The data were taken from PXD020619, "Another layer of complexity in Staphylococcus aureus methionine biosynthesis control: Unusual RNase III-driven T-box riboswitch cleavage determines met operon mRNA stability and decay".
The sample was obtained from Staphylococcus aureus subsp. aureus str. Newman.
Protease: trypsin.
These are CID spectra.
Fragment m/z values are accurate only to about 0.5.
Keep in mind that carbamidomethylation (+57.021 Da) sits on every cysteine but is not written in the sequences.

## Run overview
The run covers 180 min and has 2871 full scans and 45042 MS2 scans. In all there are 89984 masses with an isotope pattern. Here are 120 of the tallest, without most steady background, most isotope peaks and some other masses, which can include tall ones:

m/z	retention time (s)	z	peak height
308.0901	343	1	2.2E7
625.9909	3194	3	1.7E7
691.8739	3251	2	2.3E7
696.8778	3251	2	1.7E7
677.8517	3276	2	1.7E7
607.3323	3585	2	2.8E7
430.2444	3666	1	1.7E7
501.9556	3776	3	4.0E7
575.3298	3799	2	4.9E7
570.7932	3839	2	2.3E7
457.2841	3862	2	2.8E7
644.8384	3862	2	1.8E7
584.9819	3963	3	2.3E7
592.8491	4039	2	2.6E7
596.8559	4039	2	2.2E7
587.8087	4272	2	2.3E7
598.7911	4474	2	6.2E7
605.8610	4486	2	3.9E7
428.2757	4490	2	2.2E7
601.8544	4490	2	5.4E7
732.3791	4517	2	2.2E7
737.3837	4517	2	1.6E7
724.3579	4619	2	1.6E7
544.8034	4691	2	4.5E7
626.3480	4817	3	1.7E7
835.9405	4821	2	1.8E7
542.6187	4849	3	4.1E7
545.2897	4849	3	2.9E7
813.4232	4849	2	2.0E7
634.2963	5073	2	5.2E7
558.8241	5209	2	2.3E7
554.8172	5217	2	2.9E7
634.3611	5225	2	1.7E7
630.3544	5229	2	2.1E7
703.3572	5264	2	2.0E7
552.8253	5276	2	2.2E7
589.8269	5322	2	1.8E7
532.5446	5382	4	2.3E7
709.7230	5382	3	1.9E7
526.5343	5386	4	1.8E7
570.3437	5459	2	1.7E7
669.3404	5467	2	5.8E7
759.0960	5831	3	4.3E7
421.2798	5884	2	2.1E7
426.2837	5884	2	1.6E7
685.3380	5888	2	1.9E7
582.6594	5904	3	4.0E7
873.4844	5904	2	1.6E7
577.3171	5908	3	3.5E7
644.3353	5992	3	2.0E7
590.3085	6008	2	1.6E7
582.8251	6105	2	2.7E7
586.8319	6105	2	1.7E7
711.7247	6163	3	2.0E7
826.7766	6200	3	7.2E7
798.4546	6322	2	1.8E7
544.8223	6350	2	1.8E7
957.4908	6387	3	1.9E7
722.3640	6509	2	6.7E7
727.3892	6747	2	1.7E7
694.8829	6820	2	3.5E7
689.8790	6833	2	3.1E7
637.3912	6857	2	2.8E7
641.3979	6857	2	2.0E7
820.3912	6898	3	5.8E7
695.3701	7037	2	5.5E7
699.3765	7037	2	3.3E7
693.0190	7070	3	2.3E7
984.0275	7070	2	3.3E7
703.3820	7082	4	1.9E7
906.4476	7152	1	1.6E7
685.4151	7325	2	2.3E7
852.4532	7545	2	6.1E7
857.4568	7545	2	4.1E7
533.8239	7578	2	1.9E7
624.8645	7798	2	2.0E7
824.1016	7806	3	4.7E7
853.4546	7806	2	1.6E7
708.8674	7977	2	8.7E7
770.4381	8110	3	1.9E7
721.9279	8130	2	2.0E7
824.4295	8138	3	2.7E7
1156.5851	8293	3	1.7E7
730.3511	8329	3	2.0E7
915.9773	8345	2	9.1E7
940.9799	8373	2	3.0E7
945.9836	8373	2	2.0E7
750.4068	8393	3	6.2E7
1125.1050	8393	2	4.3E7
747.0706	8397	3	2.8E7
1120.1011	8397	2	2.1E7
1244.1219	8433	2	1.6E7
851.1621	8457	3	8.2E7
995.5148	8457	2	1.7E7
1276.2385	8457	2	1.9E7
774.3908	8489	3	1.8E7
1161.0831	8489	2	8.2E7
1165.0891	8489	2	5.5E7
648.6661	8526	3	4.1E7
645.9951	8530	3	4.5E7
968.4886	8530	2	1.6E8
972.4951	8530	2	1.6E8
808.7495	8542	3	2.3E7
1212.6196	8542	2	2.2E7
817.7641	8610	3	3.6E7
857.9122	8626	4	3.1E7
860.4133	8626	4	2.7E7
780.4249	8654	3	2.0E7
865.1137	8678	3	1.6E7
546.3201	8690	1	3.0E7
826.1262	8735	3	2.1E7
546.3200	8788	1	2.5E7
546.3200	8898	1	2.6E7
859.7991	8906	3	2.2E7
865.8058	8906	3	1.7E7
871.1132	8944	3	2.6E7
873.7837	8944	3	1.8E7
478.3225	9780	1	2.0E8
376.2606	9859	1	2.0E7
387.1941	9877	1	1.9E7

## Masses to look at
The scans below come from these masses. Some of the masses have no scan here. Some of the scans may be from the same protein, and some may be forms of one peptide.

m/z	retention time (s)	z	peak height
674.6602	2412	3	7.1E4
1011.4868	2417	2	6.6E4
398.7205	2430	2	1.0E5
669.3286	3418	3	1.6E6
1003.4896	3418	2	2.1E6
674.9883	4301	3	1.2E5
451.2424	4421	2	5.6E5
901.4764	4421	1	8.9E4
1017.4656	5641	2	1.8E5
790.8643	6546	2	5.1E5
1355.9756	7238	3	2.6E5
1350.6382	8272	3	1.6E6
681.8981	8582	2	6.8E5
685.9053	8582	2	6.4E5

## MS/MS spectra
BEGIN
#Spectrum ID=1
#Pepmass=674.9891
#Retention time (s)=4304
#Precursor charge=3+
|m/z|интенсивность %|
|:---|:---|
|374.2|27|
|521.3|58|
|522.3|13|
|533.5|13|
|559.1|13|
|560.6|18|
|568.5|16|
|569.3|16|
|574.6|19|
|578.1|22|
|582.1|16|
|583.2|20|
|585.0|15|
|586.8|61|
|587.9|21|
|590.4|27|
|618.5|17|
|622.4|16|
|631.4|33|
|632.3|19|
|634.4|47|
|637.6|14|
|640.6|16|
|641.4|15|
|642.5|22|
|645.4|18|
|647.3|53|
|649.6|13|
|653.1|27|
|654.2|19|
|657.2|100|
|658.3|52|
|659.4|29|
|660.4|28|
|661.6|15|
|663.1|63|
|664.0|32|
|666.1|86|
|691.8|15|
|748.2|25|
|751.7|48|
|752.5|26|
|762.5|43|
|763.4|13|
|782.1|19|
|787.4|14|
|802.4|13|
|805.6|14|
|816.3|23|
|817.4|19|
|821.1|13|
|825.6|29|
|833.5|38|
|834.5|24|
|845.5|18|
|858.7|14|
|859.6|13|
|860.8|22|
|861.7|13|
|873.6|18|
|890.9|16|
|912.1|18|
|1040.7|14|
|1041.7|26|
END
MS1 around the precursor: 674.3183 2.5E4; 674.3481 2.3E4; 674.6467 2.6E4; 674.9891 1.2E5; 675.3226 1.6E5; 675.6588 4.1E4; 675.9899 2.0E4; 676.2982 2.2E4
Best candidate: LSN(deam)GNTAGATGSSAAQIM(ox)AQR
Certainty: 0.60
Competing matches: LSNGN(deam)TAGATGSSAAQIM(ox)AQR - 0.35
The site of the modification is ambiguous.
From: Probable transglycosylase IsaA (isaA, A6QK59)
Fragment assignments (first sequence): 374.2: y3+; 521.3: y4+; 522.3: y4+ isotope; 560.6: b13++; 568.5: y11++; 586.8: b14-H2O++; 631.4: b15++; 634.4: y5+; 751.7: b17++; 762.5: y6+; 763.4: y6+ isotope; 787.4: b9+; 825.6: b18++; 833.5: y7+; 834.5: y7+ isotope; 912.1: y19++

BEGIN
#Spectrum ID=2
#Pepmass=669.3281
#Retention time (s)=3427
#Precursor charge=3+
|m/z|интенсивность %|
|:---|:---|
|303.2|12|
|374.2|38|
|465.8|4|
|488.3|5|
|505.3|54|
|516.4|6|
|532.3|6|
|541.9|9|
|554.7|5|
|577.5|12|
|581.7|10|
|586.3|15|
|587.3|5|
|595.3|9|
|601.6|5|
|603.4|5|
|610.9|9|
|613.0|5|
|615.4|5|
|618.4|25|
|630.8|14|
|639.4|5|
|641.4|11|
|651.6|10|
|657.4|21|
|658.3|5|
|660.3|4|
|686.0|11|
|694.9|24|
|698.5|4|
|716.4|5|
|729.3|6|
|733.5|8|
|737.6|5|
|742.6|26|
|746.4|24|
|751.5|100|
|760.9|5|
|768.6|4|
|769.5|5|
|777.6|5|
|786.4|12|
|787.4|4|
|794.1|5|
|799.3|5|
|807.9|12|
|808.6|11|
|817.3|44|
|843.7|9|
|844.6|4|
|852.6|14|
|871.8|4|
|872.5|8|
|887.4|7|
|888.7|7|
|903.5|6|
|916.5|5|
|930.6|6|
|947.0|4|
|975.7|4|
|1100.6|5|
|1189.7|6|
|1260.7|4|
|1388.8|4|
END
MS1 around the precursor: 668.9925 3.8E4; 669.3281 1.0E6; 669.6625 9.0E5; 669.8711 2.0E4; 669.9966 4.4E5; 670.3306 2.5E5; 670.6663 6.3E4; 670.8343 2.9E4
Best candidate: LSNGNTAGATGSSAAQIMAQR
Certainty: 0.99
From: Probable transglycosylase IsaA (isaA, A6QK59)
Fragment assignments: 303.2: y2+; 374.2: y3+; 505.3: y4+; 516.4: b12++; 586.3: b14-H2O++; 595.3: b14++; 610.9: y12++; 618.4: y5+; 630.8: b15++; 686.0: b16-H2O++; 694.9: b16++; 742.6: b17-H2O++; 746.4: y6+; 751.5: b17++; 760.9: y16++; 786.4: b9+; 787.4: b9+ isotope; 807.9: b18-H2O++; 817.3: b18++; 843.7: b19-H2O++; 852.6: b19++; 887.4: b10+; 903.5: y19++; 947.0: y20++; 975.7: y9+; 1100.6: b13-H2O+; 1260.7: b15+; 1388.8: b16+

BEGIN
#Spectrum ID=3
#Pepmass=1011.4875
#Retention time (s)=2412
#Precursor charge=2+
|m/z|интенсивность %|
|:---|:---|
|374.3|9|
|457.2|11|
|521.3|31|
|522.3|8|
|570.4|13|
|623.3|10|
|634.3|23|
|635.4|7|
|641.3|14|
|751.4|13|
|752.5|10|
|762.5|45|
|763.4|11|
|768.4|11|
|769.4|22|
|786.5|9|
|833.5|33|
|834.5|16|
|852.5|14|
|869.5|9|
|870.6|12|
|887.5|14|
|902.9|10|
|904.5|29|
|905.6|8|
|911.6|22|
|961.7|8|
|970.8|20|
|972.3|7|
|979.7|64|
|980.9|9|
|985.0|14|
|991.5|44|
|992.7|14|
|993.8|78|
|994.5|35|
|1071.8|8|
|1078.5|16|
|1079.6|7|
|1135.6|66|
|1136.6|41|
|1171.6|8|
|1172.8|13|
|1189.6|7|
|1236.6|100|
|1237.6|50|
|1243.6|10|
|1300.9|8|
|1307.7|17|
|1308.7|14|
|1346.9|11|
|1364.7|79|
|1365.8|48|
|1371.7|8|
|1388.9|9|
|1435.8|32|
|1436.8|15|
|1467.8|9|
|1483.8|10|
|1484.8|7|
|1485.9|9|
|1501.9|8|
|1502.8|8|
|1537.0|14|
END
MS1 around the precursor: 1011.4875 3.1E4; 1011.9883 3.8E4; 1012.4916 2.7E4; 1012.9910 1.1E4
Against scan 2, this peptide measures about 16.00 Da heavier. Recurring here: scan 2's b9+, b10+ and y3+. Shifted by that mass, divided by the ion's charge: that scan's y4+ to 521.3, y5+ to 634.3, y6+ to 762.5, y9+ to 991.5, y19++ to 911.6.
Best candidate: LSNGNTAGATGSSAAQIM(ox)AQR
Certainty: 0.99
From: Probable transglycosylase IsaA (isaA, A6QK59)
Fragment assignments: 374.3: y3+; 521.3: y4+; 522.3: y4+ isotope; 570.4: b6-NH3+; 634.3: y5+; 635.4: y5+ isotope; 641.3: b7-NH3+; 762.5: y6+; 763.4: y6+ isotope; 768.4: b9-H2O+; 769.4: b9-NH3+; 786.5: b9+; 833.5: y7+; 834.5: y7+ isotope; 869.5: b10-H2O+; 887.5: b10+; 904.5: y8+; 905.6: y8+ isotope; 911.6: y19++; 991.5: y9+; 992.7: y9+ isotope; 1078.5: y10+; 1079.6: y10+ isotope; 1135.6: y11+; 1136.6: y11+ isotope; 1171.6: b14-H2O+; 1189.6: b14+; 1236.6: y12+; 1237.6: y12+ isotope; 1243.6: b15-NH3+; 1307.7: y13+; 1308.7: y13+ isotope; 1364.7: y14+; 1365.8: y14+ isotope; 1371.7: b16-NH3+; 1435.8: y15+; 1436.8: y15+ isotope; 1483.8: b17-H2O+; 1501.9: b17+; 1502.8: b17+ isotope

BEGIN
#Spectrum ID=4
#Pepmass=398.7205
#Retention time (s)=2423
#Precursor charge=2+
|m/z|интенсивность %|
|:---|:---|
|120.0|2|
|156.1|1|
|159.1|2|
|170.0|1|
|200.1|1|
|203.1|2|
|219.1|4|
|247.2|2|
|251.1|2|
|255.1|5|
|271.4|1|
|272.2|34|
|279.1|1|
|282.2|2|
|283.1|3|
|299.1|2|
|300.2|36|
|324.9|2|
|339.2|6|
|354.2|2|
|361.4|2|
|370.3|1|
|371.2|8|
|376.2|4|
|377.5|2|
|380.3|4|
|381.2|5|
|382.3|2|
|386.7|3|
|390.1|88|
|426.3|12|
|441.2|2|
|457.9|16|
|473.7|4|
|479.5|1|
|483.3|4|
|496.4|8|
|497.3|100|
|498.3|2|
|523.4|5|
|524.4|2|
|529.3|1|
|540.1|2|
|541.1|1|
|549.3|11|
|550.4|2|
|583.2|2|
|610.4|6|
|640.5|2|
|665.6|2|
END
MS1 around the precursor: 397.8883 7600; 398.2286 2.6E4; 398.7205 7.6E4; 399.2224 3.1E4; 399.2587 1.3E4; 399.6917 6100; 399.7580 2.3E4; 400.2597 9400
Best candidate: WLASGPR(+10)
Certainty: 0.99
From: Fumarate hydratase class II (fumC, P64172)
Fragment assignments: 272.2: a2+; 300.2: b2+; 339.2: y3+; 371.2: b3+; 390.1: precursor-H2O++; 426.3: y4+; 497.3: y5+; 498.3: y5+ isotope; 610.4: y6+

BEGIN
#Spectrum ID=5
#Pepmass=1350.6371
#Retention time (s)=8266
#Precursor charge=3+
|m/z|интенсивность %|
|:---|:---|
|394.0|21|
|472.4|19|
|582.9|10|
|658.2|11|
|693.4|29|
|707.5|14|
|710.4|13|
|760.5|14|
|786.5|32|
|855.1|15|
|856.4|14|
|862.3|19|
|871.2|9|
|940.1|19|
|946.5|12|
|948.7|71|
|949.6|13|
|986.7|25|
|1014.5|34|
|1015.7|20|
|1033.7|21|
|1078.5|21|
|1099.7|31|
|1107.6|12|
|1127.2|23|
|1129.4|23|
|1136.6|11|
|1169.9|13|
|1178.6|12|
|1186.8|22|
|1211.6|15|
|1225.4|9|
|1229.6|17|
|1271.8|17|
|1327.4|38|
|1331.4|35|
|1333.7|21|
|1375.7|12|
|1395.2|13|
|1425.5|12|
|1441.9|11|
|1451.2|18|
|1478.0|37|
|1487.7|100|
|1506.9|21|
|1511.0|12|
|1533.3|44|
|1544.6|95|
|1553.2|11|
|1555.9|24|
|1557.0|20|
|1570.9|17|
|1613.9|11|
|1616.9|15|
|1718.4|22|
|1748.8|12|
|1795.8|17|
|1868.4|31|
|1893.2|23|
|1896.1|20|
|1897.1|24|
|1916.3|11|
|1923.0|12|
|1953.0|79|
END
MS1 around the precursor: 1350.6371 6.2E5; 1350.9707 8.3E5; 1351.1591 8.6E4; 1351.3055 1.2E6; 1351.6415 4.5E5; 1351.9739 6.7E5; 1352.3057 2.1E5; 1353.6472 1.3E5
Best candidate: ESNGQVNAYNPSGASGLFQTMPGWGPTN(deam)TVDQQINAAVK
Certainty: 0.30
Competing matches: ESN(deam)GQVNAYNPSGASGLFQTMPGWGPTNTVDQQINAAVK - 0.25; ESNGQVNAYNPSGASGLFQ(deam)TMPGWGPTNTVDQQINAAVK - 0.15; ESNGQVNAYN(deam)PSGASGLFQTMPGWGPTNTVDQQINAAVK - 0.05; something unlisted - 0.25
The site of the modification is ambiguous.
From: Probable transglycosylase IsaA (isaA, A6QK59), if the peptide is right
Fragment assignments (first sequence): 946.5: b9-NH3+; 986.7: y9+; 1014.5: y19++; 1129.4: y21++; 1186.8: y11+; 1331.4: y25++; 1395.2: y27++; 1487.7: y29++; 1544.6: y30++; 1616.9: y31-H2O++; 1718.4: y33++ or b33++

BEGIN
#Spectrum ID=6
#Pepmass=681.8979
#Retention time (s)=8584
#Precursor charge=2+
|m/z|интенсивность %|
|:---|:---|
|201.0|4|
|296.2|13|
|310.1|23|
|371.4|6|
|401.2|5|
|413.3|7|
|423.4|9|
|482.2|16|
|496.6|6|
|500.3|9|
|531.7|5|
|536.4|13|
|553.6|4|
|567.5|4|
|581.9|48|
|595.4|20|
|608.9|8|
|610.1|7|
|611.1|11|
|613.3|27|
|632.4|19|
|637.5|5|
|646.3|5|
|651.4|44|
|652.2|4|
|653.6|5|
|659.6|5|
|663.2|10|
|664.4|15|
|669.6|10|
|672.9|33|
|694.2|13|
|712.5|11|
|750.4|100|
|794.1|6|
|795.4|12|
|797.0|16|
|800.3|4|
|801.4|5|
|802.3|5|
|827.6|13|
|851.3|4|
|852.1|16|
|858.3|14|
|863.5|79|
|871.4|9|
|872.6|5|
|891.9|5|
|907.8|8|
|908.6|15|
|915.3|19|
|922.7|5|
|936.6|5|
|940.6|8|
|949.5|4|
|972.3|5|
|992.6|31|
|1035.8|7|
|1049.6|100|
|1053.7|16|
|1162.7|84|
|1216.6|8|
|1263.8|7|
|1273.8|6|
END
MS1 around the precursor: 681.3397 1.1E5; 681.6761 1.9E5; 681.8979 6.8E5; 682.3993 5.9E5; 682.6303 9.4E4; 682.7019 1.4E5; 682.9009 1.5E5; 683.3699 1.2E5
Best candidate: VTLGEIVDLLYK
Certainty: 0.99
From: Capsular polysaccharide synthesis enzyme CapF (capF, A0A0H3KDF0)
Fragment assignments: 201.0: b2+; 296.2: b3-H2O+; 310.1: y2+; 371.4: b4+; 423.4: y3+; 482.2: b5-H2O+; 500.3: b5+; 536.4: y4+; 581.9: y10++; 595.4: b6-H2O+; 613.3: b6+; 632.4: y11++; 651.4: y5+; 652.2: y5+ isotope; 672.9: precursor-H2O++; 712.5: b7+; 750.4: y6+; 827.6: b8+; 863.5: y7+; 940.6: b9+; 992.6: y8+; 1049.6: y9+; 1053.7: b10+; 1162.7: y10+; 1216.6: b11+; 1263.8: y11+

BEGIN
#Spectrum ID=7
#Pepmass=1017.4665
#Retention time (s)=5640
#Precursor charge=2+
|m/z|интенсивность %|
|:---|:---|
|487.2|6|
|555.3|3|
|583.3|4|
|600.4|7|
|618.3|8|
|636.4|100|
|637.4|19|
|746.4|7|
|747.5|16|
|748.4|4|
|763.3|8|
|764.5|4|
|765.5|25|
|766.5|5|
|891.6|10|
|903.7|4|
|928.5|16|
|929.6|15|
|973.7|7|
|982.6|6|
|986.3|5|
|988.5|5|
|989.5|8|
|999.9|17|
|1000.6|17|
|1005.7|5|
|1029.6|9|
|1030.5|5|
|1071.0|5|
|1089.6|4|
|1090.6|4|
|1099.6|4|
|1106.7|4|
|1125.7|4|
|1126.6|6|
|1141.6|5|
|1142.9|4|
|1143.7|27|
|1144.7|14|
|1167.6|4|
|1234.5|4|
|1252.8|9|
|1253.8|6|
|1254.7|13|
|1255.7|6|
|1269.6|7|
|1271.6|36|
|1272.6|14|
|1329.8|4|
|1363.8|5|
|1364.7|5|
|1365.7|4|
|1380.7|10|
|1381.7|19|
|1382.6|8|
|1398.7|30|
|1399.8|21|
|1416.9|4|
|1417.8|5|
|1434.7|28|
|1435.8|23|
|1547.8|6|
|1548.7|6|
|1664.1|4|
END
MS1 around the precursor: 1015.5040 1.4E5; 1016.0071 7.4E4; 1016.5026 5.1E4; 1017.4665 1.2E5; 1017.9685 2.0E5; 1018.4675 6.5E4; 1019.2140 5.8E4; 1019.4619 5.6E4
Best candidate: WANDLYQNTYEPGSTFK
Certainty: 0.99
From: Penicillin-binding protein 1 (pbpA, A0A0H3K8A4)
Fragment assignments: 487.2: b4+; 583.3: b5-NH3+; 600.4: b5+; 618.3: y6-H2O+; 636.4: y6+; 637.4: y6+ isotope; 746.4: b6-NH3+; 747.5: y7-H2O+; 763.3: b6+; 765.5: y7+; 766.5: y7+ isotope; 891.6: b7+; 928.5: y8+; 988.5: b8-NH3+; 1029.6: y9+; 1030.5: y9+ isotope; 1089.6: b9-NH3+; 1125.7: y10-H2O+; 1126.6: y10-NH3+; 1143.7: y10+; 1144.7: y10+ isotope; 1254.7: y11-NH3+; 1255.7: y11-NH3+ isotope; 1269.6: b10+; 1271.6: y11+; 1272.6: y11+ isotope; 1380.7: b11-H2O+; 1381.7: b11-NH3+; 1382.6: b11-NH3+ isotope; 1398.7: b11+; 1399.8: b11+ isotope; 1434.7: y12+; 1435.8: y12+ isotope; 1547.8: y13+; 1548.7: y13+ isotope

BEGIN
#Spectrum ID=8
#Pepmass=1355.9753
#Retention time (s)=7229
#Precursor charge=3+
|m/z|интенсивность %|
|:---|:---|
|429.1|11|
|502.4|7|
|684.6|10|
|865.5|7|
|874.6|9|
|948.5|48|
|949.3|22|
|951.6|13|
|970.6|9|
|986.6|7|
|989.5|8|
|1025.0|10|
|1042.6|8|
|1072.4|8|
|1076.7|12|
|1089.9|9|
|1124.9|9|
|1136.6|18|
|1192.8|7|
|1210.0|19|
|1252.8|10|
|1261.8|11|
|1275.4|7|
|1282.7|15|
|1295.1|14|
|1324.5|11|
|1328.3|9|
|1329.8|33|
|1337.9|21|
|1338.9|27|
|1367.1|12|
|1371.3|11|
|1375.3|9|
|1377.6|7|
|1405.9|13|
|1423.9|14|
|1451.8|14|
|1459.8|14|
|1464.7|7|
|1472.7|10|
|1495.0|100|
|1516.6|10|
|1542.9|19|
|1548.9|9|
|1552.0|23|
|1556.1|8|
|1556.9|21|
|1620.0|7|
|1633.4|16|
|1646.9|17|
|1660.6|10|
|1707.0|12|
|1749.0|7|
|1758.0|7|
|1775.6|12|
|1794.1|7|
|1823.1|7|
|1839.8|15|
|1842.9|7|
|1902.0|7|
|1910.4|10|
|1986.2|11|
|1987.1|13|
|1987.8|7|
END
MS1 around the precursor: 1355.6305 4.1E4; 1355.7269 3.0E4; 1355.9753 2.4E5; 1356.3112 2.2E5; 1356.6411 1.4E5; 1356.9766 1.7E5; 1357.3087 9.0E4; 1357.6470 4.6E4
Best candidate: ESNGQVNAYNPSGASGLFQTM(ox)PGWGPTNTVDQQINAAVK selected as M+1
Certainty: 0.90
From: Probable transglycosylase IsaA (isaA, A6QK59)
Fragment assignments: 502.4: y5+; 948.5: y18++; 986.6: y9+; 1072.4: y20++; 1076.7: b21-H2O++; 1124.9: b22-H2O++; 1136.6: y21++; 1210.0: y22++; 1282.7: y12-H2O+; 1295.1: y24++; 1329.8: y25-H2O++; 1338.9: y25++; 1495.0: y29++; 1516.6: b16-NH3+; 1542.9: y30-H2O++; 1552.0: y30++; 1633.4: y31++; 1646.9: b17+; 1775.6: y34++; 1839.8: y35++ or b35++; 1910.4: b37++

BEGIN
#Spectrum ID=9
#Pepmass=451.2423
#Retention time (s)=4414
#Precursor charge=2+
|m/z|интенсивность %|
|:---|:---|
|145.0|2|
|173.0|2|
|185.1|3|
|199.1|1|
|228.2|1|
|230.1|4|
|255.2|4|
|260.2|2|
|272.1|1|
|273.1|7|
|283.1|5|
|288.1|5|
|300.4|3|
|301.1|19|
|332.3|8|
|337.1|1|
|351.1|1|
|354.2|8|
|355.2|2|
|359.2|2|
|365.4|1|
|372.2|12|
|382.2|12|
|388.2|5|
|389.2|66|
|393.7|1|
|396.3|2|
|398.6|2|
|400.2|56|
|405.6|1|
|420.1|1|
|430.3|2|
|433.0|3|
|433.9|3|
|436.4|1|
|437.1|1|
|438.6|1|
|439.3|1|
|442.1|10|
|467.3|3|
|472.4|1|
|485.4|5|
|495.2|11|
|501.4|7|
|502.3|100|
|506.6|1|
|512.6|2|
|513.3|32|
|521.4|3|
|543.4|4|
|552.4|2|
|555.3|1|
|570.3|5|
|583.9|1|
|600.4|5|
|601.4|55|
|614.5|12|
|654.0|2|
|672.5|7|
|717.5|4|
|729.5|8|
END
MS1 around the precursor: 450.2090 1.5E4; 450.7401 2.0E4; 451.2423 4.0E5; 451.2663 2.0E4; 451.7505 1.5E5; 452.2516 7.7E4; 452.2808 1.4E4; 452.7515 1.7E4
Best candidate: SPSQLGFR(+10)
Certainty: 0.99
From: Heat-inducible transcription repressor HrcA (hrcA, A6QHC5)
Fragment assignments: 255.2: b3-NH3+; 332.3: y2+; 372.2: y3-NH3+ or a4+; 382.2: b4-H2O+; 389.2: y3+; 400.2: b4+; 442.1: precursor-H2O++; 495.2: b5-H2O+; 502.3: y4+; 513.3: b5+; 570.3: b6+

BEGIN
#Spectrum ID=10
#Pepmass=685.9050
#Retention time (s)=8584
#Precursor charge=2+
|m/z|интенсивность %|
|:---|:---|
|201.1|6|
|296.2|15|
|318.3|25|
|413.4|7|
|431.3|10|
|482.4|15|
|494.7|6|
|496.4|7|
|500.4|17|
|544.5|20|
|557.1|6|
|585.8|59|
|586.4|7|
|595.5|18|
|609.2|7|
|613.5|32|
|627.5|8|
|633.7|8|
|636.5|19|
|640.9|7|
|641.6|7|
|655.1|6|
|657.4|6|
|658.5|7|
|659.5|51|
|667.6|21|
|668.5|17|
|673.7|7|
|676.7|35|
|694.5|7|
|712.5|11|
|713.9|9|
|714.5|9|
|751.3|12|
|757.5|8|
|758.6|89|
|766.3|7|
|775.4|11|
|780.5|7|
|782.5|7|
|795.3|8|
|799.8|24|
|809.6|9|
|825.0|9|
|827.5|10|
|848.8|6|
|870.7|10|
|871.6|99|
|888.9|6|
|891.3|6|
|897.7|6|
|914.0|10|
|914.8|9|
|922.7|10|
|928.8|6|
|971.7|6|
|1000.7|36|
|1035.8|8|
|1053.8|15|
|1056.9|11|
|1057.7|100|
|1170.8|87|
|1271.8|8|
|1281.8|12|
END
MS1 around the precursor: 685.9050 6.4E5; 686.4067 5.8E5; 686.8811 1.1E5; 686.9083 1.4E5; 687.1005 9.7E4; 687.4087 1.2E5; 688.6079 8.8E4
Relative to scan 6, this peptide measures about 8.01 Da heavier. Shared peaks include scan 6's b2+, b5+, b6+, b7+, b8+ and b10+. Moved by the same mass: scan 6's y2+ to 318.3, y3+ to 431.3, y4+ to 544.5, y5+ to 659.5, y6+ to 758.6.
Best candidate: VTLGEIVDLLYK(+8)
Certainty: 0.99
From: Capsular polysaccharide synthesis enzyme CapF (capF, A0A0H3KDF0)
Fragment assignments: 201.1: b2+; 296.2: b3-H2O+; 318.3: y2+; 413.4: y3-H2O+; 431.3: y3+; 482.4: b5-H2O+; 500.4: b5+; 544.5: y4+; 585.8: y10++; 595.5: b6-H2O+; 613.5: b6+; 627.5: y11-H2O++; 636.5: y11++; 641.6: y5-H2O+; 659.5: y5+; 676.7: precursor-H2O++; 694.5: b7-H2O+; 712.5: b7+; 758.6: y6+; 827.5: b8+; 871.6: y7+; 922.7: b9-H2O+; 1000.7: y8+; 1035.8: b10-H2O+; 1053.8: b10+; 1057.7: y9+; 1170.8: y10+; 1271.8: y11+

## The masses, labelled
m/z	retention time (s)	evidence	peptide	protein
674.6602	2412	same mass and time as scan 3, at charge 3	LSNGNTAGATGSSAAQIM(ox)AQR	isaA
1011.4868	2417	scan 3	LSNGNTAGATGSSAAQIM(ox)AQR	isaA
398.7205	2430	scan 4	WLASGPR(+10)	fumC
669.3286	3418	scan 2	LSNGNTAGATGSSAAQIMAQR	isaA
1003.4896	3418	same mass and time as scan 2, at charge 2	LSNGNTAGATGSSAAQIMAQR	isaA
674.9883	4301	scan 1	LSN(deam)GNTAGATGSSAAQIM(ox)AQR (site uncertain)	isaA
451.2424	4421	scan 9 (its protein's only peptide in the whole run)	SPSQLGFR(+10)	hrcA (rests on one peptide)
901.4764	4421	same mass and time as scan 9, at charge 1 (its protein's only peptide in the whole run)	SPSQLGFR(+10)	hrcA (rests on one peptide)
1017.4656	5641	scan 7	WANDLYQNTYEPGSTFK	pbpA
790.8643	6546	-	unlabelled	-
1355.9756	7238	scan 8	ESNGQVNAYNPSGASGLFQTM(ox)PGWGPTNTVDQQINAAVK selected as M+1	isaA
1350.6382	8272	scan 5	ESNGQVNAYNPSGASGLFQTMPGWGPTN(deam)TVDQQINAAVK (only a guess)	isaA, if the peptide is right
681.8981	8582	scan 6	VTLGEIVDLLYK	capF
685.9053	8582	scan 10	VTLGEIVDLLYK(+8)	capF

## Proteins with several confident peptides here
- Scans 1, 2, 3 and 8: 2 peptides of Probable transglycosylase IsaA (isaA, A6QK59). These scans cover residues 148-168 and 183-221 of its 233 residues. Scan 5 may belong here too.